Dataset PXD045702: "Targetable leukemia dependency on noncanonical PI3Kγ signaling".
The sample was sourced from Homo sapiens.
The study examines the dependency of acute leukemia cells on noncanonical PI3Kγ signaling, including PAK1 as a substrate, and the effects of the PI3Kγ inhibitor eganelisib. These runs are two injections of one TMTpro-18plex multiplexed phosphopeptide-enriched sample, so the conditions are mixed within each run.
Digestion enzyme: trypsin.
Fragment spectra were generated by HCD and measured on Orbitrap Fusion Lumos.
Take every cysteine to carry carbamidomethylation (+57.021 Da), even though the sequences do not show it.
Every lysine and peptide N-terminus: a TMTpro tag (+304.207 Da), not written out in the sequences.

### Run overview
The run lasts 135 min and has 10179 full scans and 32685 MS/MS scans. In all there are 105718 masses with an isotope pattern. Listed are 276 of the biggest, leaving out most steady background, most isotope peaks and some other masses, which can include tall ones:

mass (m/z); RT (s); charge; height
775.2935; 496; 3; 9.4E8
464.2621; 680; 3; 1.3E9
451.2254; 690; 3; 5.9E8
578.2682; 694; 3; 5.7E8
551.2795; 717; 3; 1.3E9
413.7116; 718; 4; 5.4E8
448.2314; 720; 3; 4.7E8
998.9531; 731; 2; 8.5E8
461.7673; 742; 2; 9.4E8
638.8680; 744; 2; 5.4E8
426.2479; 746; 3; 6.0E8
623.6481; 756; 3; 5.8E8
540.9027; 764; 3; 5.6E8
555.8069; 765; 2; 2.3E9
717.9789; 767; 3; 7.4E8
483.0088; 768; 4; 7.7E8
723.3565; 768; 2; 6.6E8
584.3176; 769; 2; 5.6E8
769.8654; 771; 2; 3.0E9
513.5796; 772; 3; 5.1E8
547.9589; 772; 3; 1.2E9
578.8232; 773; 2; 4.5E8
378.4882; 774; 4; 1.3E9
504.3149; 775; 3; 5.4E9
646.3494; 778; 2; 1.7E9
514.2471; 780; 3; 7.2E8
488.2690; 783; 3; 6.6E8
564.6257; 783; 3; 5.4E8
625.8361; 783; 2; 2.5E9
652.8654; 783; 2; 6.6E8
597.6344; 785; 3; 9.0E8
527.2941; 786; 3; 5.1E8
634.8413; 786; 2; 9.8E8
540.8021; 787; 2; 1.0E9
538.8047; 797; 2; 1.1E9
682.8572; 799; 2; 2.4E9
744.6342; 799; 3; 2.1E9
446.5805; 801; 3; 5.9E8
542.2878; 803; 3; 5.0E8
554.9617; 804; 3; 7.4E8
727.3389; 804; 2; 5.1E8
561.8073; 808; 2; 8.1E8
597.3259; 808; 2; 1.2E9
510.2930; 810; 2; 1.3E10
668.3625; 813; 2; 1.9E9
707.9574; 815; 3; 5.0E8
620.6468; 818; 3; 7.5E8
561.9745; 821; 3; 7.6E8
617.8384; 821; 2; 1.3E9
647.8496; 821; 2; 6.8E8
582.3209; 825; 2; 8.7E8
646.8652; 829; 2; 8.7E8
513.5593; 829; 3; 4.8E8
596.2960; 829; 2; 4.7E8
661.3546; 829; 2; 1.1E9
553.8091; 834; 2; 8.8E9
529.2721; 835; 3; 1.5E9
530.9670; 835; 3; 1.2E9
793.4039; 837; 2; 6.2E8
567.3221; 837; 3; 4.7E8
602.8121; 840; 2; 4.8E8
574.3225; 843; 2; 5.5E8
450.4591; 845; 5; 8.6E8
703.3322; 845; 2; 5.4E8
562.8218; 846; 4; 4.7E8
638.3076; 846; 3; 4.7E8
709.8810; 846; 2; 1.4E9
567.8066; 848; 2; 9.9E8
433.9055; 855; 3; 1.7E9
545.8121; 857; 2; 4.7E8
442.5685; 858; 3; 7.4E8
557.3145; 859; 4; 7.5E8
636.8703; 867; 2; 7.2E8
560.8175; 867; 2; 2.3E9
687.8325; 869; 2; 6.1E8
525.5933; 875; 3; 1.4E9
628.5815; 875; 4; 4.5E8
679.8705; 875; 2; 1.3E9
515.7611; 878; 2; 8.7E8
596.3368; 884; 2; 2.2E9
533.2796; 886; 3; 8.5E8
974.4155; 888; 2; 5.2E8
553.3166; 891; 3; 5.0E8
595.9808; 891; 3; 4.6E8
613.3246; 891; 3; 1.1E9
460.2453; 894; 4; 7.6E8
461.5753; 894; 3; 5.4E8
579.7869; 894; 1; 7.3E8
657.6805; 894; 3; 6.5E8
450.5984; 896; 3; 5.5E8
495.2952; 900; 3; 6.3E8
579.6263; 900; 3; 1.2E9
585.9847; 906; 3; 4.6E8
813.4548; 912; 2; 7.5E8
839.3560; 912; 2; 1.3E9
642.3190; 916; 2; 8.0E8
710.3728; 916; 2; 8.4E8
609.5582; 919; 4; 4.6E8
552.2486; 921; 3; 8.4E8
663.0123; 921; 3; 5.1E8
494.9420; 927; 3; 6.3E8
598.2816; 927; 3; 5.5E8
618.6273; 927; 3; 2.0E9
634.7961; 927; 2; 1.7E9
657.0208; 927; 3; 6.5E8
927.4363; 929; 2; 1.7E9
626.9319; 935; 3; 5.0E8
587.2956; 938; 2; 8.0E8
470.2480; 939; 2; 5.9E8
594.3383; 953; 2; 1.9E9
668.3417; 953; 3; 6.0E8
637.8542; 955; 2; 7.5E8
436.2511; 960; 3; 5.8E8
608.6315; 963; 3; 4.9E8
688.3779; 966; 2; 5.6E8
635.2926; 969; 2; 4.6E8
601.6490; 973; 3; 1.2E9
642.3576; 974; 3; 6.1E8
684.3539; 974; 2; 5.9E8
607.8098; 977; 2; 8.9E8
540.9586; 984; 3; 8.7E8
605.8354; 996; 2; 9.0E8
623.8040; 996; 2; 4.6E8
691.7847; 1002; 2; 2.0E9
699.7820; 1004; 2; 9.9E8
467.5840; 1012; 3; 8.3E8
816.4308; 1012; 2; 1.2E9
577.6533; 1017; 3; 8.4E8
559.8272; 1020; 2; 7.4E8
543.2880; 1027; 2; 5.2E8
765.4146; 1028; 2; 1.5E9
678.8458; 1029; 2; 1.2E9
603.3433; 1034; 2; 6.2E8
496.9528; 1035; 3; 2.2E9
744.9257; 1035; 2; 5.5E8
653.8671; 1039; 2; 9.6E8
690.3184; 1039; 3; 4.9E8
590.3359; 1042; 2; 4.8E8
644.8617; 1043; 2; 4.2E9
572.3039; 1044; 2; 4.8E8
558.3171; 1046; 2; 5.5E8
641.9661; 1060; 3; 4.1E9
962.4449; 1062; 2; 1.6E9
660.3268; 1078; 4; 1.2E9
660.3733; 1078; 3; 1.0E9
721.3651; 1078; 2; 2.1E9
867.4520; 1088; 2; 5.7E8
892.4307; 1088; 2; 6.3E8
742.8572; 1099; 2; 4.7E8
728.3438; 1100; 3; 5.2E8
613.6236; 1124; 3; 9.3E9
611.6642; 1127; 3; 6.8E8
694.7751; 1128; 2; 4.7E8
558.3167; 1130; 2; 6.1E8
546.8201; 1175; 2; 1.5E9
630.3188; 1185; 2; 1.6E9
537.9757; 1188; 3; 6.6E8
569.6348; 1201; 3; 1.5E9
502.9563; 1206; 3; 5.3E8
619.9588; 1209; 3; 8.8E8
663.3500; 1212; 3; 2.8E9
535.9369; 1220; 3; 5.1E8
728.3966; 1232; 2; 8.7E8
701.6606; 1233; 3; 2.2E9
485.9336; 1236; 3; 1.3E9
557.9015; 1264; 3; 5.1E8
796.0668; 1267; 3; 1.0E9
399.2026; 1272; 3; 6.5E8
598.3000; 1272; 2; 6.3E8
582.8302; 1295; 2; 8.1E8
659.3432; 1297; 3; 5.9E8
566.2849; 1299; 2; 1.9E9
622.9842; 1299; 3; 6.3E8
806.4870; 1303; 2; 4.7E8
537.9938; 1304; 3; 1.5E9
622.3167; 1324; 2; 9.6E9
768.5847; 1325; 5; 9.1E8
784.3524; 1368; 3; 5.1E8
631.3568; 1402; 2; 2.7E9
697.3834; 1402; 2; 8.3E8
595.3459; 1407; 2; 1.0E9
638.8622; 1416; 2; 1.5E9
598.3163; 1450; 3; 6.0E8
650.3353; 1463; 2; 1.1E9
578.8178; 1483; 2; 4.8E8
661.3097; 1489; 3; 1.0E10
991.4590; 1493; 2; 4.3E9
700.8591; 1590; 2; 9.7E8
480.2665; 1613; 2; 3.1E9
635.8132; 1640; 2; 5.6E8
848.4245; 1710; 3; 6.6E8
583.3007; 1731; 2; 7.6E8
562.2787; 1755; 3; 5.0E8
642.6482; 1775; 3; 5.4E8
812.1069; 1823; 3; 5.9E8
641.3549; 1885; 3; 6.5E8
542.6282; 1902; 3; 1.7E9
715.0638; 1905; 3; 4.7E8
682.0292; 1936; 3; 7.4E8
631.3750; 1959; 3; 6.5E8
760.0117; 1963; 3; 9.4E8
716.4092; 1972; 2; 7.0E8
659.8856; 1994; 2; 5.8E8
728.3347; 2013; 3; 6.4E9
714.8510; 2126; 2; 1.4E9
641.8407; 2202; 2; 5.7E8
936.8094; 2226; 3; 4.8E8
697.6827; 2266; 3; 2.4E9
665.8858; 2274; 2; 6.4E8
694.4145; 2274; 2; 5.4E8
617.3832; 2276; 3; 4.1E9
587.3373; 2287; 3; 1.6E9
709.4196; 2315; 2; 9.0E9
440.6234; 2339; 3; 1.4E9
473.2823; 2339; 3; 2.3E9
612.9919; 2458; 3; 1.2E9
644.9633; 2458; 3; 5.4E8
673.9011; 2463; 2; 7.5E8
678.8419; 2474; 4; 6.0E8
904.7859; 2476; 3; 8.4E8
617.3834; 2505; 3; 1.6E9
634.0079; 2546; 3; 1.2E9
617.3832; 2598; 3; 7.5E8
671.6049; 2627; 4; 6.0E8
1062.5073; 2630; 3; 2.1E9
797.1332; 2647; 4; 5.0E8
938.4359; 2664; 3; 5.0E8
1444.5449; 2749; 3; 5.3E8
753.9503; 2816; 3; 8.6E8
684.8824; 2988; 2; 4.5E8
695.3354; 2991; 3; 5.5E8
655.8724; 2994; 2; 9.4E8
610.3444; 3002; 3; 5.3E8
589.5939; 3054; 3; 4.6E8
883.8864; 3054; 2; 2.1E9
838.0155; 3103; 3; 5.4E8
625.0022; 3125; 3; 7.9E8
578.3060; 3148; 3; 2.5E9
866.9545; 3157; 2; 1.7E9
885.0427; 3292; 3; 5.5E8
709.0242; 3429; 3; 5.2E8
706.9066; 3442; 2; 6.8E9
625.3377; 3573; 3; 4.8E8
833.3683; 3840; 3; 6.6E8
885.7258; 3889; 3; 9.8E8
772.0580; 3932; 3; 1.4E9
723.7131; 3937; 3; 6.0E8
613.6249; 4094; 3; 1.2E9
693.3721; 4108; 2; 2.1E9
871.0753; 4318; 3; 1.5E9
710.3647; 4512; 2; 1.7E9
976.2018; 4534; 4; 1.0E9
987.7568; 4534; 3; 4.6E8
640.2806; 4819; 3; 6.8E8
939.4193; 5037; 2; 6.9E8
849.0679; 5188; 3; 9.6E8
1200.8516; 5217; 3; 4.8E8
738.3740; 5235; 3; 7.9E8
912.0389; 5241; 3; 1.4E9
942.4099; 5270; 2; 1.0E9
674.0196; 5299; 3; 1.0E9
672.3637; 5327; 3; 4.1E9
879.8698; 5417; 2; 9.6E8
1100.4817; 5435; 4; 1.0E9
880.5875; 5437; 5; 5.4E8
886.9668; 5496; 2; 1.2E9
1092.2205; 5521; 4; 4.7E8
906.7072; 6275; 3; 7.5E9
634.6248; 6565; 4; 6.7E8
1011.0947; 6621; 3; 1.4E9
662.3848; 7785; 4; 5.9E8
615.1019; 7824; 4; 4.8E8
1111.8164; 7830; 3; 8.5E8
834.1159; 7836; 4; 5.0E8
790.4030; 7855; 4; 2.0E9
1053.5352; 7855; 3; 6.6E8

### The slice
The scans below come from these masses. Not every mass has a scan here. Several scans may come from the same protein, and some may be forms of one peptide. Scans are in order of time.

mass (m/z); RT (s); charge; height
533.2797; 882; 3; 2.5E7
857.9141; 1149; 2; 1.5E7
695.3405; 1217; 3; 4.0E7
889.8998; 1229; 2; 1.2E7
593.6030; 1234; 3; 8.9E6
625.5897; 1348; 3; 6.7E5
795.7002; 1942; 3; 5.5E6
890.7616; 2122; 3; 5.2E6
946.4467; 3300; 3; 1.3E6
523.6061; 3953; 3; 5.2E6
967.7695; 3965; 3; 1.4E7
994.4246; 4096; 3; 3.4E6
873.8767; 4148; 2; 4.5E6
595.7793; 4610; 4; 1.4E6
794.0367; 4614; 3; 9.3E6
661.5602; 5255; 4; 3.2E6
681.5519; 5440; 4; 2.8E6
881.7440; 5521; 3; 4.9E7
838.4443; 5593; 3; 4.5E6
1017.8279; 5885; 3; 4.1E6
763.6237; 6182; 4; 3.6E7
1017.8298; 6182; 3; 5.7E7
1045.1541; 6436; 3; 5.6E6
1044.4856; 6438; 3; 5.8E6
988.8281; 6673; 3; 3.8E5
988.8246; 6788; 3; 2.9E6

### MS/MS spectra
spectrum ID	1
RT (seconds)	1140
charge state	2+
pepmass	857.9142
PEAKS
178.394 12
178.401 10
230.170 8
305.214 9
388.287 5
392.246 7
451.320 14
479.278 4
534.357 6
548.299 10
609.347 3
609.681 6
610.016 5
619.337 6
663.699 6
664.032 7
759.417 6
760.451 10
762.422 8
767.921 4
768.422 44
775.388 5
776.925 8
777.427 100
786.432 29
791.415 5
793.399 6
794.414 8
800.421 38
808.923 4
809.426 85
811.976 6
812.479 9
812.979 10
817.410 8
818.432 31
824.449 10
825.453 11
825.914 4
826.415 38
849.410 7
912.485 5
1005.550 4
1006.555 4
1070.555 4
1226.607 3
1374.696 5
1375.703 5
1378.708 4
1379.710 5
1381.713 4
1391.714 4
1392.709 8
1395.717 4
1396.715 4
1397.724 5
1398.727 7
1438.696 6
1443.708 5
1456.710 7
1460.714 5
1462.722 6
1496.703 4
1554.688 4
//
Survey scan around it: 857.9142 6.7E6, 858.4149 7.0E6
Peak labels: y1 at 451.320; y4 at 824.449; b1 at 392.246; b2 at 479.278; y2-CH4SO at 534.357; y4-CH4SO at 760.451; y7-CH4SO at 1005.550; b3-H3PO4 at 548.299; b4-H3PO4 at 619.337; b6-H3PO4 at 793.399; parent-H3PO4 2+ at 808.923; parent-CH4SO 2+ at 825.914; parent-NH3 2+ at 849.410; tag ion at 305.214; y7-CH4SO 13C at 1006.555
Plausible peptides:
1. SSS(+79.97)ASSPEM(+15.99)K - 55%
2. SSSASS(+79.97)PEM(+15.99)K - 20%
3. SSSAS(+79.97)SPEM(+15.99)K - 10%
Source protein: Serine/arginine repetitive matrix protein 2 (SRRM2, Q9UQ35)

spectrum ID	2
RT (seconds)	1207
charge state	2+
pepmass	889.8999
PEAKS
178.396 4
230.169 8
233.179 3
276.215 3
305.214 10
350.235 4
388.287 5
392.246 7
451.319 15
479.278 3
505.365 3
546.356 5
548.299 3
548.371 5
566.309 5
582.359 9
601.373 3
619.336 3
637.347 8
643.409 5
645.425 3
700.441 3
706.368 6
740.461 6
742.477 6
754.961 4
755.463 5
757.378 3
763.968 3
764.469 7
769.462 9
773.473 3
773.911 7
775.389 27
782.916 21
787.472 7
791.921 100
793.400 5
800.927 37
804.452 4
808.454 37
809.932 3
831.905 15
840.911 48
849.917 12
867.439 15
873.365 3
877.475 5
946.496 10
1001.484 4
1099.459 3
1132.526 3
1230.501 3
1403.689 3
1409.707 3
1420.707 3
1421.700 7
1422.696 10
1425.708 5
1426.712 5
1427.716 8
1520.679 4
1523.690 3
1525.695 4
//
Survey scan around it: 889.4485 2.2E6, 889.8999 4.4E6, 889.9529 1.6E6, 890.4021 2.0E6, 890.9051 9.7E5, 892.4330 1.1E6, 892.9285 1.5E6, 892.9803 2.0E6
Peak labels: y1 at 451.319; y2 at 582.359; y4 at 808.454; b1 at 392.246; b2 at 479.278; b3 at 566.309; b4 at 637.347; y5-H3PO4 at 877.475; b3-H2O at 548.299; b4-H2O at 619.336; b5-H3PO4 at 706.368; b6-H3PO4 at 873.365; b8-H3PO4 at 1099.459; b9-H3PO4 at 1230.501; parent-H3PO4 2+ at 840.911; tag ion at 305.214
Plausible peptides:
1. SSSAS(+79.97)S(+79.97)PEMK - 99%
Source protein: Serine/arginine repetitive matrix protein 2 (SRRM2, Q9UQ35)

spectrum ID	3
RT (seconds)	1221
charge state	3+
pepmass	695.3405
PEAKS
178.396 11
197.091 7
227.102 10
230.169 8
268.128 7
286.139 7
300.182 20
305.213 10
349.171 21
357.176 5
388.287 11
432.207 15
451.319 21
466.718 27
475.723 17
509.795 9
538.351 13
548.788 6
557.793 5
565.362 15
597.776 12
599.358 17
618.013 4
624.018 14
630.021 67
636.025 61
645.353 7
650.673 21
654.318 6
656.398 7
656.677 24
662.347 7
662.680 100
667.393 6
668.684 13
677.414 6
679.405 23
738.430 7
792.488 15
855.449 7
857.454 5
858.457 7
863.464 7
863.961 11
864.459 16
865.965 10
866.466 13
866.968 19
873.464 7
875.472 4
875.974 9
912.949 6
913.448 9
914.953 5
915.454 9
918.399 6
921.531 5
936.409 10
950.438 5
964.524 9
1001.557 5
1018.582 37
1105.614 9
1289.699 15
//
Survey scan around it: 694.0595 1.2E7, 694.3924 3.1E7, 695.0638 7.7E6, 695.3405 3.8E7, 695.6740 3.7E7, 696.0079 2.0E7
Peak labels: y1 at 451.319; y2 at 565.362; y3 at 679.405; y4 at 792.488; y5 at 921.531; y6 at 1018.582; y6 2+ at 509.795; y7 at 1105.614; y9 at 1289.699; y9 2+ at 645.353; y6-NH3 at 1001.557; b3-H3PO4 2+ at 349.171; b8-H3PO4 2+ at 597.776; b9-H3PO4 2+ at 654.318; parent-H3PO4 3+ at 662.680; int ELN at 357.176; tag ion at 305.213
Plausible peptides:
1. S(+79.97)RS(+79.97)PSSPELNNK - 98%
Source protein: Serine/arginine repetitive matrix protein 2 (SRRM2, Q9UQ35)

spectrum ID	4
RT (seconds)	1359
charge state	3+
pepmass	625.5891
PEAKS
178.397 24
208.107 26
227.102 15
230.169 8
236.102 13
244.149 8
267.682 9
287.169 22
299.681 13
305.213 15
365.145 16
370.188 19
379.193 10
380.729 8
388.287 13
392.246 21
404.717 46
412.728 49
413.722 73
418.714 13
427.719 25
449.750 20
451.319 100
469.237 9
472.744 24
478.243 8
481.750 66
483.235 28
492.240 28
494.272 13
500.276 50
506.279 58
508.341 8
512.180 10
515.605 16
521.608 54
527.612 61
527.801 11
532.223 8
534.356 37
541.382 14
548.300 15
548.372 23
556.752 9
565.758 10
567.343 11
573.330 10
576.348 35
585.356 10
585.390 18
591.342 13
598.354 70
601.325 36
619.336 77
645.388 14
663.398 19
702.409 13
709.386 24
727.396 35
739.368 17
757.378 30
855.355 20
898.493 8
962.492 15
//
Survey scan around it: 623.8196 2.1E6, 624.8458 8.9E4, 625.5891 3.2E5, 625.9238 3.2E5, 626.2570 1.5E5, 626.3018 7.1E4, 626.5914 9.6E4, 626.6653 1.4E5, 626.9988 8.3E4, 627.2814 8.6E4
Peak labels: y1 at 451.319; y2 at 598.354; y2 2+ at 299.681; y3 at 727.396; y4 2+ at 412.728; b1 at 392.246; y2-CH4SO at 534.356; y2-CH4SO 2+ at 267.682; y3-CH4SO at 663.398; y3-H2O at 709.386; y4-CH4SO 2+ at 380.729; b3-H3PO4 at 548.300; b4-H3PO4 at 619.336; tag ion at 305.213
Plausible peptides:
1. SSS(+79.97)AS(+79.97)S(+79.97)PEM(+15.99)K - 60%
2. SS(+79.97)SAS(+79.97)S(+79.97)PEM(+15.99)K - 35%
Source protein: Serine/arginine repetitive matrix protein 2 (SRRM2, Q9UQ35)

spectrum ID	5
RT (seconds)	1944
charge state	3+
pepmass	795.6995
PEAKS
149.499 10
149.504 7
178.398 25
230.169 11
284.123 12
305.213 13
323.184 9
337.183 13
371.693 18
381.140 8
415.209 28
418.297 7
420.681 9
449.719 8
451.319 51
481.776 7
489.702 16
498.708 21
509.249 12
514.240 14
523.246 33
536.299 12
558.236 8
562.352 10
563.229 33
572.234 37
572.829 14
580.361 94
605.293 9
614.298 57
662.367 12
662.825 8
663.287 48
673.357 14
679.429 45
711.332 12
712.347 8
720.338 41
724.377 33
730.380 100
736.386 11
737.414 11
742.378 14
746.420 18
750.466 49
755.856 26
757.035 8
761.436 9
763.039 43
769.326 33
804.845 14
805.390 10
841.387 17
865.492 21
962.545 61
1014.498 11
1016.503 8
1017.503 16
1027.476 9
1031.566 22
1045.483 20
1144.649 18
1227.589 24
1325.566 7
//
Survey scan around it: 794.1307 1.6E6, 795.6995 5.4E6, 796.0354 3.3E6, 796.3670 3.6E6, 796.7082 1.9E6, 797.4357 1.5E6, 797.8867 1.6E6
Peak labels: y1 at 451.319; y2 at 580.361; y3 at 679.429; y4 at 750.466; y5 at 865.492; y6 at 962.545; y6 2+ at 481.776; b3 at 536.299; b4 at 673.357; b4 2+ at 337.183; b5 2+ at 420.681; b8 2+ at 572.234; y2-H2O at 562.352; y7-H3PO4 at 1031.566; y8-H3PO4 at 1144.649; y8-H3PO4 2+ at 572.829; y11-H3PO4 2+ at 724.377; b5-H3PO4 at 742.378; b5-H3PO4 2+ at 371.693; b6-H3PO4 2+ at 415.209; b7-H2O 2+ at 498.708; b8-H3PO4 at 1045.483; b8-H3PO4 2+ at 523.246; b8-H2O 2+ at 563.229; b10-H3PO4 at 1325.566; b10-H3PO4 2+ at 663.287; b12-H3PO4 2+ at 769.326; b13-H3PO4 2+ at 804.845; parent-H3PO4 3+ at 763.039; int PDA at 284.123; tag ion at 305.213
Plausible peptides:
1. SSGHS(+79.97)SSELS(+79.97)PDAVEK - 99%
Source protein: Serine/arginine repetitive matrix protein 2 (SRRM2, Q9UQ35)

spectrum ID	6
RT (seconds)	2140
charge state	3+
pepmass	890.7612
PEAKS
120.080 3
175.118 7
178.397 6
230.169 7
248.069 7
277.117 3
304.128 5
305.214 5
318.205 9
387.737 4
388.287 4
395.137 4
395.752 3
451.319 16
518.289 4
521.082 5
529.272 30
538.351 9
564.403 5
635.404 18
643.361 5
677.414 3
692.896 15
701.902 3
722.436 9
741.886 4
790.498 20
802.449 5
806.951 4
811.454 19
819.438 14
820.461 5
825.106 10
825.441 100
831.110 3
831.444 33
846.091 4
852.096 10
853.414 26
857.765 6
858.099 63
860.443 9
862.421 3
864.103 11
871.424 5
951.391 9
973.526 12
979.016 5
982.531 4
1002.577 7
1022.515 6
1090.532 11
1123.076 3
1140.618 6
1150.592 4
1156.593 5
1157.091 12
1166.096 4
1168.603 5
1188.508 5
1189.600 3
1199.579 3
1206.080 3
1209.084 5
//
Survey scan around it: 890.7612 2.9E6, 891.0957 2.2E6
Peak labels: y1 at 175.118; y4 at 529.272; y8 at 951.391; y10 2+ at 741.886; b8 at 1188.508; b10 2+ at 860.443; y8-H3PO4 at 853.414; y9-H3PO4 2+ at 643.361; y10-H3PO4 2+ at 692.896; y12-H3PO4 2+ at 806.951; b3-H3PO4 at 518.289; b6-H3PO4 at 862.421; b8-H3PO4 at 1090.532; b9-H3PO4 at 1189.600; b10-H3PO4 2+ at 811.454; b14-H3PO4 2+ at 1022.515; parent-H3PO4 3+ at 858.099; tag ion at 305.214
Plausible peptides:
1. SGS(+79.97)SQELDVKPSAS(+79.97)PQER - 50%
2. S(+79.97)GSSQELDVKPSAS(+79.97)PQER - 30%
Source protein: Serine/arginine repetitive matrix protein 2 (SRRM2, Q9UQ35), if the peptide is right

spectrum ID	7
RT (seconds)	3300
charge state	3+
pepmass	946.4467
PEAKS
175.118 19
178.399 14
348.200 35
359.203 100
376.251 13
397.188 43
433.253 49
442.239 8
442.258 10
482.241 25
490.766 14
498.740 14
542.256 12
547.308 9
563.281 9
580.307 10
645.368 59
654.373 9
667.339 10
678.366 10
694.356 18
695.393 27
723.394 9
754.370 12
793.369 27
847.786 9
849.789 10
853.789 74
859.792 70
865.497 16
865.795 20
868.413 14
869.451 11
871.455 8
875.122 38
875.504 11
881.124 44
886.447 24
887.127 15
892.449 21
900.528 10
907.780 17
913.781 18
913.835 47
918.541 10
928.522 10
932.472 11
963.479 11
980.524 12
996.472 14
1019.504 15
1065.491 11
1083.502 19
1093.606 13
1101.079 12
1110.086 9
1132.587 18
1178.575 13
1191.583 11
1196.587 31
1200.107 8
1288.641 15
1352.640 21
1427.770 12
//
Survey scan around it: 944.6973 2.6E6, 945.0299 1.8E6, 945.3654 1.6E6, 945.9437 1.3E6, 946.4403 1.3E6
Peak labels: y1 at 175.118; y3 at 359.203; y6 at 793.369; y6 2+ at 397.188; y8 at 963.479; y8 2+ at 482.241; y10 at 1191.583; y12 2+ at 694.356; b1 at 376.251; b3 at 580.307; b4 at 667.339; b5 at 754.370; b6 at 868.413; b7 at 996.472; b8 at 1083.502; b9 at 1196.587; y4-H3PO4 at 442.239; y6-H3PO4 at 695.393; y6-H3PO4 2+ at 348.200; y8-H3PO4 at 865.497; y8-H3PO4 2+ at 433.253; y9-H3PO4 at 980.524; y9-H3PO4 2+ at 490.766; y10-H3PO4 at 1093.606; y10-H3PO4 2+ at 547.308; y12-H3PO4 2+ at 645.368; b7-CH4SO at 932.472; b8-CH4SO at 1019.504; b8-H2O at 1065.491; b9-CH4SO at 1132.587; b9-H2O at 1178.575; b11-H3PO4 at 1352.640; parent-H3PO4 3+ at 913.781
Plausible peptides:
1. AGM(+15.99)SSNQSISS(+79.97)PVLDAVPRT(+79.97)PSR - 95%
Source protein: Serine/arginine repetitive matrix protein 2 (SRRM2, Q9UQ35)

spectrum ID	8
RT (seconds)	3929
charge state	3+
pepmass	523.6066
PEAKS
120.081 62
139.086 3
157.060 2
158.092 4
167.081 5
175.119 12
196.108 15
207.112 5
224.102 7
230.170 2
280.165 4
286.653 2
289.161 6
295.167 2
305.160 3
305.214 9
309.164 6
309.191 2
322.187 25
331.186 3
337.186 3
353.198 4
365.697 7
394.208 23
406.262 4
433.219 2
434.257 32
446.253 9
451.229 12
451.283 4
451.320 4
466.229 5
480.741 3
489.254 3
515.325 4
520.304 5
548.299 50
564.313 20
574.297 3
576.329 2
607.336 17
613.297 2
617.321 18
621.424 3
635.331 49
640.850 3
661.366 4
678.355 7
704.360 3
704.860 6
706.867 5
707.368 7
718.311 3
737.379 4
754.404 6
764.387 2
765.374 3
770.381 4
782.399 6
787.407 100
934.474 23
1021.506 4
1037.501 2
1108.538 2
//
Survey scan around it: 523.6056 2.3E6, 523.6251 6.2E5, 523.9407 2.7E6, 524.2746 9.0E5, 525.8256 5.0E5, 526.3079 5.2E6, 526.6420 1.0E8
Peak labels: y1 at 175.119; y2 at 322.187; y3 at 451.229; y4 at 564.313; y5 at 661.366; y5 2+ at 331.186; y6 2+ at 365.697; y7 at 787.407; y7 2+ at 394.208; y8 at 934.474; y9 at 1021.506; b1 at 434.257; b2 at 548.299; b3 at 635.331; b4 at 782.399; y1-NH3 at 158.092; y2-NH3 at 305.160; y3-H2O at 433.219; y7-NH3 at 770.381; b3-H2O at 617.321; b4-H2O at 764.387; b4-NH3 at 765.374; a1 at 406.262; a2 at 520.304; a3 at 607.336; a4 at 754.404; int S(-18.01)P-CO at 139.086; int S(-18.01)P at 167.081; int GS(-18.01)P at 224.102; int S(-18.01)PL at 280.165; int GS(-18.01)PL at 337.186; F immonium at 120.081; tag ion at 305.214
Plausible peptides:
1. ENSFGS(-18.01)PLEFR - 90%
Source protein: Serine/arginine repetitive matrix protein 2 (SRRM2, Q9UQ35)

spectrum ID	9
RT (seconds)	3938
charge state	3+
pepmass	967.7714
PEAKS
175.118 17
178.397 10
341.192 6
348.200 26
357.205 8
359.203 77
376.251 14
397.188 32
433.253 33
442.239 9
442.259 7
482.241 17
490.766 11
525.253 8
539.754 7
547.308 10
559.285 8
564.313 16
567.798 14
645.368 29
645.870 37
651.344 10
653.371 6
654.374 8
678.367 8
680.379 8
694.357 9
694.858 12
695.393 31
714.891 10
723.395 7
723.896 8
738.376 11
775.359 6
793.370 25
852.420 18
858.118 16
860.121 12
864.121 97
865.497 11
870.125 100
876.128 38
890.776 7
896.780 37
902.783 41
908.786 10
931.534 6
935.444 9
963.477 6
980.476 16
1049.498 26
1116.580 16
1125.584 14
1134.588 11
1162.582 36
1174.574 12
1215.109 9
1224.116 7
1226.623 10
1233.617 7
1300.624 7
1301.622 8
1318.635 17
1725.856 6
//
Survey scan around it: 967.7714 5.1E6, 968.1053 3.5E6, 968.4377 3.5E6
Against scan 7, the neutral mass is about 63.97 Da heavier. Recurring here: that scan's b1, y1, y3, y6, y6 2+, y8, y8 2+ and y12 2+.
Peak labels: y1 at 175.118; y3 at 359.203; y6 at 793.370; y6 2+ at 397.188; y8 at 963.477; y8 2+ at 482.241; y9 2+ at 539.754; y12 2+ at 694.357; b1 at 376.251; b3 at 564.313; b4 at 651.344; b5 at 738.376; b6 at 852.420; b7 at 980.476; y3-H2O at 341.192; y4-H3PO4 at 442.239; y6-H3PO4 at 695.393; y6-H2O at 775.359; y6-H3PO4 2+ at 348.200; y8-H3PO4 at 865.497; y8-H3PO4 2+ at 433.253; y9-H3PO4 2+ at 490.766; y10-H3PO4 2+ at 547.308; y12-H3PO4 2+ at 645.368; b8-H3PO4 at 1049.498; b9-H3PO4 at 1162.582; y12-H3PO4 2+ 13C at 645.870; y12 2+ 13C at 694.858
Plausible peptides:
1. AGMSSNQS(+79.97)ISS(+79.97)PVLDAVPRT(+79.97)PSR - 80%
2. AGMSSNQSIS(+79.97)S(+79.97)PVLDAVPRT(+79.97)PSR - 10%
3. AGMSSNQS(+79.97)IS(+79.97)SPVLDAVPRT(+79.97)PSR - 5%
Source protein: Serine/arginine repetitive matrix protein 2 (SRRM2, Q9UQ35)

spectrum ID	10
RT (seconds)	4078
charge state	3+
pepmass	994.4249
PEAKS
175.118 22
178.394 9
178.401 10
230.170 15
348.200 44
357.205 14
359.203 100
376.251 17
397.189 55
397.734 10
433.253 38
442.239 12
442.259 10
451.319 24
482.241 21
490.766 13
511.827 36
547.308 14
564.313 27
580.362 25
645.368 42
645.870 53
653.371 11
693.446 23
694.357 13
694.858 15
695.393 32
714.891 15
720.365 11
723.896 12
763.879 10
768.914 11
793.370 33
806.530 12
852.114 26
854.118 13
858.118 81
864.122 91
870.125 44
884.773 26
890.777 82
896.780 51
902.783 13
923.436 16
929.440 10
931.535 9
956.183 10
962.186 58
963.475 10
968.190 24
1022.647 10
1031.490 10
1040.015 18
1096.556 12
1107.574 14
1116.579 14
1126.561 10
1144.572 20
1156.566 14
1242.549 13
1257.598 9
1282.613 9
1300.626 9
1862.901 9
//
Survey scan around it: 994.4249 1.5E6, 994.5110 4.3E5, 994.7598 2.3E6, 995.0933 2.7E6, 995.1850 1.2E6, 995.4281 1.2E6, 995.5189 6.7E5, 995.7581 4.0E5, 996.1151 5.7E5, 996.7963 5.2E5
Peak labels: y1 at 175.118; y3 at 359.203; y6 at 793.370; y6 2+ at 397.189; y8 at 963.475; y8 2+ at 482.241; y12 2+ at 694.357; b1 at 376.251; b3 at 564.313; y4-H3PO4 at 442.239; y6-H3PO4 at 695.393; y6-H3PO4 2+ at 348.200; y7-H3PO4 2+ at 397.734; y8-H3PO4 2+ at 433.253; y9-H3PO4 2+ at 490.766; y10-H3PO4 2+ at 547.308; y12-H3PO4 2+ at 645.368; b5-H3PO4 at 720.365; b9-H3PO4 at 1242.549; y12-H3PO4 2+ 13C at 645.870; y12 2+ 13C at 694.858
Plausible peptides:
1. AGMSS(+79.97)NQS(+79.97)ISS(+79.97)PVLDAVPRT(+79.97)PSR - 40%
2. AGMS(+79.97)SNQS(+79.97)ISS(+79.97)PVLDAVPRT(+79.97)PSR - 30%
3. AGMSS(+79.97)NQSIS(+79.97)S(+79.97)PVLDAVPRT(+79.97)PSR - 10%
4. AGMS(+79.97)SNQSIS(+79.97)S(+79.97)PVLDAVPRT(+79.97)PSR - 5%
Source protein: Serine/arginine repetitive matrix protein 2 (SRRM2, Q9UQ35)

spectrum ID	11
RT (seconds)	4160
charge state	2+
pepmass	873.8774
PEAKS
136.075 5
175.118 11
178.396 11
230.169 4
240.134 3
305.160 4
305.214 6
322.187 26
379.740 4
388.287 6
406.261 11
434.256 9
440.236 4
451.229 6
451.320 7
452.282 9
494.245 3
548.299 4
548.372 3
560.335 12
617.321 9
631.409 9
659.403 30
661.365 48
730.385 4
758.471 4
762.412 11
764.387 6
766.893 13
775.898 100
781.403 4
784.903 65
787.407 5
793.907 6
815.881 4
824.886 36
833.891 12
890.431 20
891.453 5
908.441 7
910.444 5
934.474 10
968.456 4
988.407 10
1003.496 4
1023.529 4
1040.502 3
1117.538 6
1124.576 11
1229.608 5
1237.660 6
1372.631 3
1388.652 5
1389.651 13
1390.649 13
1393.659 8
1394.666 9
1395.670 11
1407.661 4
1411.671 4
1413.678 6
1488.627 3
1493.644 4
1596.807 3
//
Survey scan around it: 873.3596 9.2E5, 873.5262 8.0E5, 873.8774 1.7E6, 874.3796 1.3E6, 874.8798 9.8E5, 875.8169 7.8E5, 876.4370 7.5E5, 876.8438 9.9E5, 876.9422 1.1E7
Compared with scan 8, the neutral mass is about 177.94 Da heavier. The peaks in common include scan 8's b1, b2, y1, y2, y3 and y5.
Peak labels: y1 at 175.118; y2 at 322.187; y3 at 451.229; y5 at 661.365; b1 at 434.256; b2 at 548.299; y2-NH3 at 305.160; y6-H3PO4 at 730.385; y7-H3PO4 at 787.407; y8-H3PO4 at 934.474; b3-H3PO4 at 617.321; b4-H3PO4 at 764.387; b6-H3PO4 at 988.407; a1 at 406.261; parent-H3PO4 2+ at 824.886; tag ion at 305.214
Plausible peptides:
1. ENS(+79.97)FGS(+79.97)PLEFR - 99%
Source protein: Serine/arginine repetitive matrix protein 2 (SRRM2, Q9UQ35)

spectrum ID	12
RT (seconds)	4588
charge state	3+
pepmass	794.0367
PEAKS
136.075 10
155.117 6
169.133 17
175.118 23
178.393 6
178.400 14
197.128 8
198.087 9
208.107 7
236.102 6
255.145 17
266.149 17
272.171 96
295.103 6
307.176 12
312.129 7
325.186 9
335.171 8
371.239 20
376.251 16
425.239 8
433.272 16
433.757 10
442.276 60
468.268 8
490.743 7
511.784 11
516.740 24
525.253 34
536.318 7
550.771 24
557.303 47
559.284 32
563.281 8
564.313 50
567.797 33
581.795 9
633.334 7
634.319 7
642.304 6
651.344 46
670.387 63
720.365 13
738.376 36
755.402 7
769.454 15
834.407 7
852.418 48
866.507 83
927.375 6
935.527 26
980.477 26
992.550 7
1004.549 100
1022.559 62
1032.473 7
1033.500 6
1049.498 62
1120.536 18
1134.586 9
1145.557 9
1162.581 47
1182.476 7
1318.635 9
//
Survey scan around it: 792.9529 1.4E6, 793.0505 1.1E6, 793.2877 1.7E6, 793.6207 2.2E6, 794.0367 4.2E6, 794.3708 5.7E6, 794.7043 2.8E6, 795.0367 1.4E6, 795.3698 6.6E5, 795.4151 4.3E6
Peak labels: y1 at 175.118; y2 at 272.171; y3 at 371.239; y4 at 442.276; y5 at 557.303; y6 at 670.387; y7 at 769.454; y8 at 866.507; y8 2+ at 433.757; y9 at 1033.500; y10 at 1120.536; b1 at 376.251; b2 at 433.272; b3 at 564.313; b4 at 651.344; b5 at 738.376; b6 at 852.418; b7 at 980.477; y2-NH3 at 255.145; y9-H3PO4 at 935.527; y9-H3PO4 2+ at 468.268; y10-H3PO4 at 1022.559; y10-H3PO4 2+ at 511.784; b4-H2O at 633.334; b5-H2O at 720.365; b6-H2O at 834.407; b8-H3PO4 at 1049.498; b9-H3PO4 at 1162.581; a3 at 536.318; int PV-CO at 169.133; int PV at 197.128; int PVLD at 425.239
Plausible peptides:
1. AGMSSNQS(+79.97)ISS(+79.97)PVLDAVPR - 99%
Source protein: Serine/arginine repetitive matrix protein 2 (SRRM2, Q9UQ35)

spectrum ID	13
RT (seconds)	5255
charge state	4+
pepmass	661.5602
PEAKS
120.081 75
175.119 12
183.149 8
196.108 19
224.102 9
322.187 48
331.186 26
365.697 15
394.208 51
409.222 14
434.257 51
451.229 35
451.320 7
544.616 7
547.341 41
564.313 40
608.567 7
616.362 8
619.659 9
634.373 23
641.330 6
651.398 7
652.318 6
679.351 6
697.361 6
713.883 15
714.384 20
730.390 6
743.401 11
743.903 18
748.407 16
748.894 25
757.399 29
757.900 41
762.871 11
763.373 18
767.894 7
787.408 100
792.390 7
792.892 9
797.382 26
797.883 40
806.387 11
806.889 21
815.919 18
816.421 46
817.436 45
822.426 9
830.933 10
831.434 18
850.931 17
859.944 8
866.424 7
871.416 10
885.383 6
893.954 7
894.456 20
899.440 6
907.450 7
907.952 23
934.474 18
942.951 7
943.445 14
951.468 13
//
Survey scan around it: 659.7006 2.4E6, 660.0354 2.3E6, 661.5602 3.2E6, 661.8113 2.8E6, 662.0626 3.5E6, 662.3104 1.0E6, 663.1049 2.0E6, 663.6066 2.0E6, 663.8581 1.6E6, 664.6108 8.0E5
Relative to scan 11, the neutral mass is about 896.47 Da heavier. The peaks in common include scan 11's b1, y1, y2 and y3.
Peak labels: y1 at 175.119; y2 at 322.187; y3 at 451.229; y4 at 564.313; y5 2+ at 331.186; y7 at 885.383; b1 at 434.257; b2 at 547.341; b3 at 634.373; b8 2+ at 641.330; b10 2+ at 762.871; b11 2+ at 806.387; y6-H3PO4 at 730.390; y6-H3PO4 2+ at 365.697; y7-H3PO4 at 787.408; y7-H3PO4 2+ at 394.208; y8-H3PO4 at 934.474; y14-H3PO4 2+ at 815.919; b3-H2O at 616.362; b5-H3PO4 at 817.436; b10-H3PO4 2+ at 713.883; b11-H3PO4 2+ at 757.399; b11-H2O 2+ at 797.382; b12-H3PO4 2+ at 830.933; b12-NH3 2+ at 871.416; b14-H3PO4 2+ at 942.951; int PLRENS at 697.361; F immonium at 120.081; b10-H3PO4 2+ 13C at 714.384; b11-H3PO4 2+ 13C at 757.900; b10 2+ 13C at 763.373; b11-H2O 2+ 13C at 797.883; b11 2+ 13C at 806.889; b12-H3PO4 2+ 13C at 831.434; b14-H3PO4 2+ 13C at 943.445
Plausible peptides:
1. ELSNS(+79.97)PLRENSFGS(+79.97)PLEFR - 99%
Source protein: Serine/arginine repetitive matrix protein 2 (SRRM2, Q9UQ35)

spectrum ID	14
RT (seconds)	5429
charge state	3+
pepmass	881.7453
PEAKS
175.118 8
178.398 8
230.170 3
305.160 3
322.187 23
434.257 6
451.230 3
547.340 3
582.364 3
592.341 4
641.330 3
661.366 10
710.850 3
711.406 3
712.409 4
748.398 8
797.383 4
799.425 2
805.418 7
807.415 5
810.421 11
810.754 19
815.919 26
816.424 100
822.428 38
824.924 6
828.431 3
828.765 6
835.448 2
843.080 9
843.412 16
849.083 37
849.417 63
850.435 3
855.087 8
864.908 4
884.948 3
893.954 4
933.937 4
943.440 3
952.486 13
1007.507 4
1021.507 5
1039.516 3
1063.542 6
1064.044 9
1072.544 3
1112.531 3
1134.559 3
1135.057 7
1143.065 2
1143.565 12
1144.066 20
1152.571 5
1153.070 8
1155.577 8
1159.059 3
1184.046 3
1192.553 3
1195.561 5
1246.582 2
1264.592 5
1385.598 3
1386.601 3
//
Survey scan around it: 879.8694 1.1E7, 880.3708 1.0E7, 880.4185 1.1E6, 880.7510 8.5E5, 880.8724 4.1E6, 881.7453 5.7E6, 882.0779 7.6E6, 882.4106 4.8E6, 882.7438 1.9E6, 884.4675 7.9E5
Same neutral mass as scan 13, at another charge, but 3 min later. A modification may sit on another residue here, which would move the fragments between the two sites. Recurring here: that scan's b1, b2, b8 2+, y1, y2 and y3.
Peak labels: y1 at 175.118; y2 at 322.187; y3 at 451.230; y5 at 661.366; y6 at 748.398; y7 at 805.418; y8 at 952.486; y14 2+ at 864.908; b1 at 434.257; b2 at 547.340; b8 2+ at 641.330; y2-NH3 at 305.160; y9-H3PO4 at 1021.507; y11-H3PO4 at 1264.592; y12-H3PO4 2+ at 710.850; y14-H3PO4 2+ at 815.919; b8-H3PO4 2+ at 592.341; b11-H3PO4 2+ at 797.383; b17-H3PO4 2+ at 1112.531; parent-H3PO4 3+ at 849.083; parent-H3PO4 3+ 13C at 849.417
Plausible peptides:
1. ELSNS(+79.97)PLRENS(+79.97)FGSPLEFR - 60%
2. ELS(+79.97)NSPLRENS(+79.97)FGSPLEFR - 40%
Source protein: Serine/arginine repetitive matrix protein 2 (SRRM2, Q9UQ35)

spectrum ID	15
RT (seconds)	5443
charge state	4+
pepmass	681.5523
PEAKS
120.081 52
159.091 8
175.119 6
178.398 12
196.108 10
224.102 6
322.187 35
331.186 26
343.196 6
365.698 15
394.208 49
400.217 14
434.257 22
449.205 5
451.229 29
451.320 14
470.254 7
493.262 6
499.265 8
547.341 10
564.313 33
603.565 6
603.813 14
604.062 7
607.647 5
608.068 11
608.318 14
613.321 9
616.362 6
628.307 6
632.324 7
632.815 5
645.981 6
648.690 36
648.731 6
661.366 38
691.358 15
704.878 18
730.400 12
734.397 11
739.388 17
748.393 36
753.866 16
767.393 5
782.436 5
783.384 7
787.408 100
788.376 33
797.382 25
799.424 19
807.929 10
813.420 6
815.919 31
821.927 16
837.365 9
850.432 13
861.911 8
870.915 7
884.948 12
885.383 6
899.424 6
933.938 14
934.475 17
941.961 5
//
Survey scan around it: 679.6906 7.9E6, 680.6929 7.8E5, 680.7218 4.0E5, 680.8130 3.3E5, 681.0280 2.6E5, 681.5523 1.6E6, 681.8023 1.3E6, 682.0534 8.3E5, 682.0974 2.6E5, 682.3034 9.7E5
Compared with scan 13, this peptide measures about 79.97 Da heavier. Shared peaks include scan 13's b1, b2, y1, y2, y3, y4, y5 2+ and y7.
Peak labels: y1 at 175.119; y2 at 322.187; y3 at 451.229; y4 at 564.313; y5 at 661.366; y5 2+ at 331.186; y7 at 885.383; b1 at 434.257; b2 at 547.341; y6-H3PO4 2+ at 365.698; y7-H3PO4 at 787.408; y7-H3PO4 2+ at 394.208; y8-H3PO4 at 934.475; y13-H3PO4 2+ at 767.393; y14-H3PO4 2+ at 815.919; b3-H3PO4 at 616.362; b4-H3PO4 at 730.400; b8-H3PO4 2+ at 632.324; b10-H3PO4 2+ at 753.866; b11-H3PO4 2+ at 797.382; b11-H2O 2+ at 837.365; b12-H3PO4 2+ at 870.915; b13-H3PO4 2+ at 899.424; F immonium at 120.081
Plausible peptides:
1. ELS(+79.97)NS(+79.97)PLRENSFGS(+79.97)PLEFR - 99%
Source protein: Serine/arginine repetitive matrix protein 2 (SRRM2, Q9UQ35)

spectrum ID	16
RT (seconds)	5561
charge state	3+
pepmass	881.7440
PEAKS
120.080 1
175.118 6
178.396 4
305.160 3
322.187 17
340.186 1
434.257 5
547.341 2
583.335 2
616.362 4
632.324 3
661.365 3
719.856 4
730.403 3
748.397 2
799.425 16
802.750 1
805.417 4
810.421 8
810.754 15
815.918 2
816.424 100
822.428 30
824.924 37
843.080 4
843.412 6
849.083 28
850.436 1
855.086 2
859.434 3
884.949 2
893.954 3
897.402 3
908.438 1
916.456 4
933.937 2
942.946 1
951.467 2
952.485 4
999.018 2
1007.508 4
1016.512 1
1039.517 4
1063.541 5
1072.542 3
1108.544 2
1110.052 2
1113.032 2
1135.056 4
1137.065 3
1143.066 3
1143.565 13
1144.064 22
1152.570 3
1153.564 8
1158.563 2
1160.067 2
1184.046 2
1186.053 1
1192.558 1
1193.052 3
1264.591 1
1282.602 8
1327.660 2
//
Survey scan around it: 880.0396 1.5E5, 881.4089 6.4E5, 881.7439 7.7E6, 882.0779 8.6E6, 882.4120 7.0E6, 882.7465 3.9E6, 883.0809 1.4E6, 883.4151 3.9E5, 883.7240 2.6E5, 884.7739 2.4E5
The same neutral mass as scan 13, at another charge, but 5 min later. A modification may sit on another residue here, which would move the fragments between the two sites. Recurring here: that scan's b1, b2, y1 and y2.
Peak labels: y1 at 175.118; y2 at 322.187; y5 at 661.365; y6 at 748.397; y7 at 805.417; y8 at 952.485; y9 at 1039.517; y10 at 1153.564; y11 at 1282.602; y12 2+ at 719.856; y14 2+ at 824.924; b1 at 434.257; b2 at 547.341; y2-NH3 at 305.160; y11-H2O at 1264.591; y14-H2O 2+ at 815.918; y15-H3PO4 2+ at 859.434; y16-H3PO4 2+ at 916.456; b3-H3PO4 at 616.362; b4-H3PO4 at 730.403; b5-H3PO4 at 897.402; b8-H3PO4 2+ at 632.324; b14-H3PO4 2+ at 942.946; parent-H3PO4 3+ at 849.083; int PLE at 340.186; F immonium at 120.080
Plausible peptides:
1. ELS(+79.97)NS(+79.97)PLRENSFGSPLEFR - 99%
Source protein: Serine/arginine repetitive matrix protein 2 (SRRM2, Q9UQ35)

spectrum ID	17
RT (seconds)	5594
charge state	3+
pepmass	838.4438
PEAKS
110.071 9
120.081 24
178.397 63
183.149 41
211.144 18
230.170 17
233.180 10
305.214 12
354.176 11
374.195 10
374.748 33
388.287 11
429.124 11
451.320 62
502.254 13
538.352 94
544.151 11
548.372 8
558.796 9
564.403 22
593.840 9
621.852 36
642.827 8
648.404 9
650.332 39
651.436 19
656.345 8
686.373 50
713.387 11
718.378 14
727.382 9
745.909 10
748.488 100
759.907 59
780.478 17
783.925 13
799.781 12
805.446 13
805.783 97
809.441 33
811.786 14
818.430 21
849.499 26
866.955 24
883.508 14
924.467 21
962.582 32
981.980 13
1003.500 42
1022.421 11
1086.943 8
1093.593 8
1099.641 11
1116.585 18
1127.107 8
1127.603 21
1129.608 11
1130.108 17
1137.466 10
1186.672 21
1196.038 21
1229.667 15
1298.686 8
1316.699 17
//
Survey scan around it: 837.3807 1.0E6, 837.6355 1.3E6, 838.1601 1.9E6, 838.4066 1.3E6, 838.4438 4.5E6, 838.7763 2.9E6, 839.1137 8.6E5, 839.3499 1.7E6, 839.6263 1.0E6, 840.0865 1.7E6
Peak labels: y1 at 451.320; y2 at 564.403; y4 at 780.478; y8 2+ at 642.827; b3 at 650.332; b7 at 1003.500; b8 at 1116.585; b9 at 1229.667; b10 at 1316.699; b11 2+ at 727.382; b12 2+ at 783.925; y5-H3PO4 at 849.499; y6-H3PO4 at 962.582; y7-H3PO4 at 1099.641; y8-H3PO4 at 1186.672; y8-H3PO4 2+ at 593.840; y14-H3PO4 2+ at 883.508; b10-H2O at 1298.686; b11-H2O 2+ at 718.378; parent-H3PO4 3+ at 805.783; int PAGQ at 354.176; H immonium at 110.071; tag ion at 305.214
Plausible peptides:
1. SEEPAGQILSHLS(+79.97)SELK - 95%
Source protein: Serine/arginine repetitive matrix protein 2 (SRRM2, Q9UQ35)

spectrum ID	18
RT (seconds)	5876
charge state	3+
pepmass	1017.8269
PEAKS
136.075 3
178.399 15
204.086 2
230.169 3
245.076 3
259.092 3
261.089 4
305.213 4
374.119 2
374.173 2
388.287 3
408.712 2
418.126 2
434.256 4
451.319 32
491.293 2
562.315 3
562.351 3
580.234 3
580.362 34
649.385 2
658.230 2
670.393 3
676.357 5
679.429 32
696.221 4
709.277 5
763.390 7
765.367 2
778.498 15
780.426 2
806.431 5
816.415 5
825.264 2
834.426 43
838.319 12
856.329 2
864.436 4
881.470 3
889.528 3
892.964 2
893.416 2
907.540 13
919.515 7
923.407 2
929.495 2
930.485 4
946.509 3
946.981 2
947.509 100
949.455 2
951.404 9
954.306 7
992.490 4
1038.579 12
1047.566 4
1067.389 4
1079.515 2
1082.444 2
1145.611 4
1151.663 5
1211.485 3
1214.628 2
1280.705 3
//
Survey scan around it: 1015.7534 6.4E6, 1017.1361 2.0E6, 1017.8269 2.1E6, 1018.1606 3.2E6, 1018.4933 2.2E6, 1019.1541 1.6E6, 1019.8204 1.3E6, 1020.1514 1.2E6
Peak labels: y1 at 451.319; y2 at 580.362; y3 at 679.429; y4 at 778.498; y5 at 907.540; y6 at 1038.579; y7 at 1151.663; y8 at 1280.705; b1 at 434.256; b2 at 562.315; b3 at 676.357; b4 at 763.390; b5 at 834.426; b6 at 947.509; b8 at 1145.611; y2-H2O at 562.351; y5-H2O at 889.528; b5-H2O at 816.415; b6-H2O at 929.495; b6-NH3 at 930.485; b9-H3PO4 at 1214.628; a5 at 806.431; a6 at 919.515; int DE at 245.076; int EE at 259.092; int ME at 261.089; int DEE at 374.119; int ELM at 374.173; int PTS(+79.97)SQD at 696.221; tag ion at 305.213
Plausible peptides:
1. EQNSALPTS(+79.97)SQDEELMEVVEK - 55%
2. EQNSALPTSS(+79.97)QDEELMEVVEK - 40%
Source protein: Serine/arginine repetitive matrix protein 2 (SRRM2, Q9UQ35)

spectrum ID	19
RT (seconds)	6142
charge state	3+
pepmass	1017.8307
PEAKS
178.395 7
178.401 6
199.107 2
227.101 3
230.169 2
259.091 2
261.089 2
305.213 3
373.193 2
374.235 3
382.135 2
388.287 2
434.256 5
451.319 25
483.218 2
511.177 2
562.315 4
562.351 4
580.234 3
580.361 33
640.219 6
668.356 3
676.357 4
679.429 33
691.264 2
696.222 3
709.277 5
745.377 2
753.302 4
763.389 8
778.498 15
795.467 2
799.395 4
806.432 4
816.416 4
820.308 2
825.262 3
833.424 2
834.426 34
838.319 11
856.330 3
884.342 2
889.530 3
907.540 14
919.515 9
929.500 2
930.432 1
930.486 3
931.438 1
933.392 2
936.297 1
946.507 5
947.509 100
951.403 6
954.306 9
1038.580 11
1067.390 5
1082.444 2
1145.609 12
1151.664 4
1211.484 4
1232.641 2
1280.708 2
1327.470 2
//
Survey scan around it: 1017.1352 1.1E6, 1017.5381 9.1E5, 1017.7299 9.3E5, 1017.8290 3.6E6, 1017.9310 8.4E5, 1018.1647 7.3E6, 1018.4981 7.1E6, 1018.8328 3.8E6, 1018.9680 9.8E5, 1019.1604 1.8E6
Peak labels: y1 at 451.319; y2 at 580.361; y3 at 679.429; y4 at 778.498; y5 at 907.540; y6 at 1038.580; y7 at 1151.664; y8 at 1280.708; b1 at 434.256; b2 at 562.315; b3 at 676.357; b4 at 763.389; b5 at 834.426; b6 at 947.509; b8 at 1145.609; b9 at 1232.641; y2-H2O at 562.351; y5-H2O at 889.530; b4-H2O at 745.377; b5-H2O at 816.416; b6-H2O at 929.500; b6-NH3 at 930.486; a5 at 806.432; a6 at 919.515; int PT at 199.107; int EE at 259.091; int ME at 261.089; int PTSS(+79.97)QD at 696.222; tag ion at 305.213
Plausible peptides:
1. EQNSALPTSS(+79.97)QDEELMEVVEK - 95%
2. EQNSALPTS(+79.97)SQDEELMEVVEK - 5%
Source protein: Serine/arginine repetitive matrix protein 2 (SRRM2, Q9UQ35)

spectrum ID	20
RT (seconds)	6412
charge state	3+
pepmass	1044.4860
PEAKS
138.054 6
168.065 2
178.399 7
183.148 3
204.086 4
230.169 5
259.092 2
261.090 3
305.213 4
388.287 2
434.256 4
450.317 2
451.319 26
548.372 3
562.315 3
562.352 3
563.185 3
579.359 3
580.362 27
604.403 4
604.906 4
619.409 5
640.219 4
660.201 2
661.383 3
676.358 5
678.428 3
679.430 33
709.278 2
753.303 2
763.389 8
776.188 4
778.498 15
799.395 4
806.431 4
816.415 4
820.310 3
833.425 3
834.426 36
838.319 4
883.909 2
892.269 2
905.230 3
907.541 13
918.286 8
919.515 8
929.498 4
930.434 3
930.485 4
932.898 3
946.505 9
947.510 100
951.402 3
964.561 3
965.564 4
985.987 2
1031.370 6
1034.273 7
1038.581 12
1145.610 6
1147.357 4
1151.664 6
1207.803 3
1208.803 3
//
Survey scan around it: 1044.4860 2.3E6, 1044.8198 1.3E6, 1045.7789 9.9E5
Relative to scan 19, this peptide measures about 79.97 Da heavier. The peaks in common include that scan's b8, y1, y2, y3, y4, y5, y6 and y7.
Peak labels: y1 at 451.319; y2 at 580.362; y3 at 679.430; y4 at 778.498; y5 at 907.541; y6 at 1038.581; y7 at 1151.664; b1 at 434.256; b2 at 562.315; b3 at 676.358; b4 at 763.389; b5 at 834.426; b6 at 947.510; b8 at 1145.610; y2-H2O at 562.352; b5-H2O at 816.415; b6-H2O at 929.498; b6-NH3 at 930.485; a5 at 806.431; a6 at 919.515; int EE at 259.092; int ME at 261.090; int PTS(+79.97)S(+79.97)QD at 776.188; tag ion at 305.213
Plausible peptides:
1. EQNSALPTS(+79.97)S(+79.97)QDEELMEVVEK - 90%
Source protein: Serine/arginine repetitive matrix protein 2 (SRRM2, Q9UQ35)

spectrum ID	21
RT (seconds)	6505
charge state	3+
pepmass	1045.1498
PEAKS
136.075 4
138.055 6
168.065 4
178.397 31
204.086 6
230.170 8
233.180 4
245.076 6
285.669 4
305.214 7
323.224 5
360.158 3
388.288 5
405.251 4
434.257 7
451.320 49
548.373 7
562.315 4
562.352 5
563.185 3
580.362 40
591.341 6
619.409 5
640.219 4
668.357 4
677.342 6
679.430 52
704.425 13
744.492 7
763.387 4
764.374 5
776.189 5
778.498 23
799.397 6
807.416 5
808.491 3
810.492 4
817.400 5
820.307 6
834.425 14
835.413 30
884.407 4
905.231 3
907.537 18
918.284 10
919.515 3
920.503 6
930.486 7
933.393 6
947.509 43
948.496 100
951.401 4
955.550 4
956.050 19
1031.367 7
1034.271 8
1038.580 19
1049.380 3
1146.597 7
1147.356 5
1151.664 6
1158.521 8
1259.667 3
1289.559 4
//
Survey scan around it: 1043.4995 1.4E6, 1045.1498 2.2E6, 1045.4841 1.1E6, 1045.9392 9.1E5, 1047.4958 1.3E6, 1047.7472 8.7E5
Peak labels: y1 at 451.320; y2 at 580.362; y3 at 679.430; y4 at 778.498; y5 at 907.537; y6 at 1038.580; y7 at 1151.664; b1 at 434.257; b2 at 562.315; b3 at 677.342; b4 at 764.374; b5 at 835.413; b6 at 948.496; b8 at 1146.597; y2-H2O at 562.352; b5-H2O at 817.400; b6-H2O at 930.486; a5 at 807.416; a6 at 920.503; int DE at 245.076; int MEV at 360.158; int PTS(+79.97)S(+79.97)QD at 776.189; tag ion at 305.214
Plausible peptides:
1. EQN(+0.98)SALPTS(+79.97)S(+79.97)QDEELMEVVEK at M+1 - 90%
Source protein: Serine/arginine repetitive matrix protein 2 (SRRM2, Q9UQ35)

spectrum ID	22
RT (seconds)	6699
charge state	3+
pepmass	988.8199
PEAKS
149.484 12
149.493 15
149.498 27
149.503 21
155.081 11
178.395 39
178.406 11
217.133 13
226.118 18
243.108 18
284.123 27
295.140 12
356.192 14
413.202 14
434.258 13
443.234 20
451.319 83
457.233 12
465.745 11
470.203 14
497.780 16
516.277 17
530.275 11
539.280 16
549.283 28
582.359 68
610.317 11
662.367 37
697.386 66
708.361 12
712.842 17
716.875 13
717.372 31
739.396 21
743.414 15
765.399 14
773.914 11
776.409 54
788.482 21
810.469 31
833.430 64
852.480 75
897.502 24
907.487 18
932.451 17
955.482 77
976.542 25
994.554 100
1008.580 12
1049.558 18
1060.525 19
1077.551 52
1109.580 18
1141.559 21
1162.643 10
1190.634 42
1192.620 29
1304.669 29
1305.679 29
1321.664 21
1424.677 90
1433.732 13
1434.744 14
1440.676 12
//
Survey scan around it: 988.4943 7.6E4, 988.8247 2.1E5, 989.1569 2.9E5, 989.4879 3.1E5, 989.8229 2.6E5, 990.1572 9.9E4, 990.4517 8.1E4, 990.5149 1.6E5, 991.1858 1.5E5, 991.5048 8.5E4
Peak labels: y1 at 451.319; y2 at 582.359; y3 at 697.386; y4 at 810.469; y5 at 897.502; y6 at 994.554; y6 2+ at 497.780; y7 at 1109.580; b1 at 434.258; b2 at 549.283; b3 at 662.367; b4 at 776.409; b5 at 833.430; b7 at 1077.551; b8 at 1190.634; b9 at 1304.669; y6-H2O at 976.542; y8-H3PO4 at 1192.620; y9-H3PO4 at 1321.664; y10-H3PO4 at 1434.744; b7-NH3 at 1060.525; a7 at 1049.558; a8 at 1162.643; int GP at 155.081; int NQ at 243.108; int LNQ at 356.192; int DPSL at 413.202; b9 13C at 1305.679
Plausible peptides:
1. EDLNGPFLNQLET(+79.97)DPSLDMK - 99%
Source protein: Serine/arginine repetitive matrix protein 2 (SRRM2, Q9UQ35)

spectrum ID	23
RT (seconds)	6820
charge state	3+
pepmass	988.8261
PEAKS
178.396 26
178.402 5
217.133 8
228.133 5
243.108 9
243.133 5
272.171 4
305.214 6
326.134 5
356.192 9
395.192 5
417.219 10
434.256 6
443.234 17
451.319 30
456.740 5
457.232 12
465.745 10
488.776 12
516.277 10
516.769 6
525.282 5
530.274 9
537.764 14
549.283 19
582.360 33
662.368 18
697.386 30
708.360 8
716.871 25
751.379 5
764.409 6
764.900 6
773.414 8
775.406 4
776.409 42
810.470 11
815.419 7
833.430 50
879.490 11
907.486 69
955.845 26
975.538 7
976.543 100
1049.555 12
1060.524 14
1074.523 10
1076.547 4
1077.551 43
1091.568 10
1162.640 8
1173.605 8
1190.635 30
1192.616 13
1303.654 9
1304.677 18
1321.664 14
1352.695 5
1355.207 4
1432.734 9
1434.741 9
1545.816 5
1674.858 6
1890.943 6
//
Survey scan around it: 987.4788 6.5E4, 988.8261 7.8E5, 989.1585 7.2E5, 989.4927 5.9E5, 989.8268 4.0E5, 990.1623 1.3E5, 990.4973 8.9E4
The same precursor as scan 22, but 2 min later. A modification may sit on another residue here, which would move the fragments between the two sites. Shared peaks include that scan's b5, b7, b8, b9, y1, y2, y3 and y4.
Peak labels: y1 at 451.319; y2 at 582.360; y3 at 697.386; y4 at 810.470; y6 at 1074.523; y6 2+ at 537.764; b1 at 434.256; b2 at 549.283; b3 at 662.368; b4 at 776.409; b5 at 833.430; b7 at 1077.551; b8 at 1190.635; b9 at 1304.677; b10 at 1432.734; b11 at 1545.816; b12 at 1674.858; b14 at 1890.943; y5-H3PO4 at 879.490; y6-H3PO4 at 976.543; y6-H3PO4 2+ at 488.776; y7-H3PO4 at 1091.568; y8-H3PO4 at 1192.616; y9-H3PO4 at 1321.664; y10-H3PO4 at 1434.741; b5-H2O at 815.419; b7-NH3 at 1060.524; b8-NH3 at 1173.605; a7 at 1049.555; a8 at 1162.640; int LN at 228.133; int NQ at 243.108; int LE at 243.133; int LNQ at 356.192; tag ion at 305.214
Plausible peptides:
1. EDLNGPFLNQLETDPS(+79.97)LDMK - 99%
Source protein: Serine/arginine repetitive matrix protein 2 (SRRM2, Q9UQ35)

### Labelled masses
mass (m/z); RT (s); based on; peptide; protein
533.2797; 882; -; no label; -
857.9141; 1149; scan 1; SSS(+79.97)ASSPEM(+15.99)K (site uncertain); SRRM2
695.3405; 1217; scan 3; S(+79.97)RS(+79.97)PSSPELNNK; SRRM2
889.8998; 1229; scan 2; SSSAS(+79.97)S(+79.97)PEMK; SRRM2
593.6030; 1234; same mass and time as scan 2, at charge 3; SSSAS(+79.97)S(+79.97)PEMK; SRRM2
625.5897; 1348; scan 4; SSS(+79.97)AS(+79.97)S(+79.97)PEM(+15.99)K (site uncertain); SRRM2
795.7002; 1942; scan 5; SSGHS(+79.97)SSELS(+79.97)PDAVEK; SRRM2
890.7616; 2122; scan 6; SGS(+79.97)SQELDVKPSAS(+79.97)PQER (only a guess); SRRM2, if the peptide is right
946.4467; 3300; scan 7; AGM(+15.99)SSNQSISS(+79.97)PVLDAVPRT(+79.97)PSR; SRRM2
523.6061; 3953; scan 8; ENSFGS(-18.01)PLEFR; SRRM2
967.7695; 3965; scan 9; AGMSSNQS(+79.97)ISS(+79.97)PVLDAVPRT(+79.97)PSR (site uncertain); SRRM2
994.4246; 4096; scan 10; AGMSS(+79.97)NQS(+79.97)ISS(+79.97)PVLDAVPRT(+79.97)PSR (site uncertain); SRRM2
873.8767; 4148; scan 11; ENS(+79.97)FGS(+79.97)PLEFR; SRRM2
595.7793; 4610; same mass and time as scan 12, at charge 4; AGMSSNQS(+79.97)ISS(+79.97)PVLDAVPR; SRRM2
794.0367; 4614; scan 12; AGMSSNQS(+79.97)ISS(+79.97)PVLDAVPR; SRRM2
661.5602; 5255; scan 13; ELSNS(+79.97)PLRENSFGS(+79.97)PLEFR; SRRM2
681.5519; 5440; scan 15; ELS(+79.97)NS(+79.97)PLRENSFGS(+79.97)PLEFR; SRRM2
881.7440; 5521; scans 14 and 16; ELS(+79.97)NS(+79.97)PLRENSFGSPLEFR; SRRM2
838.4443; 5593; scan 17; SEEPAGQILSHLS(+79.97)SELK; SRRM2
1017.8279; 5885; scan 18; EQNSALPTS(+79.97)SQDEELMEVVEK (site uncertain); SRRM2
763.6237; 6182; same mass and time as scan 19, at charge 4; EQNSALPTSS(+79.97)QDEELMEVVEK (site uncertain); SRRM2
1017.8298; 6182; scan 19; EQNSALPTSS(+79.97)QDEELMEVVEK (site uncertain); SRRM2
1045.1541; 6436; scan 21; EQN(+0.98)SALPTS(+79.97)S(+79.97)QDEELMEVVEK at M+1; SRRM2
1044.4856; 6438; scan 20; EQNSALPTS(+79.97)S(+79.97)QDEELMEVVEK; SRRM2
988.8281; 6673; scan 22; EDLNGPFLNQLET(+79.97)DPSLDMK; SRRM2
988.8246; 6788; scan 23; EDLNGPFLNQLETDPS(+79.97)LDMK; SRRM2

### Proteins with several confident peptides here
- Scans 1, 2, 3, 4, 5, 7, 8, 9, 10, 11, 12, 13, 14, 15, 16, 17, 18, 19, 20, 21, 22 and 23: 10 peptides of Serine/arginine repetitive matrix protein 2 (SRRM2, Q9UQ35). These scans cover residues 1224-1261, 1316-1334, 1353-1372, 1378-1416, 1419-1428 and 1497-1508 of its 2752 residues. Scan 6 may belong here too.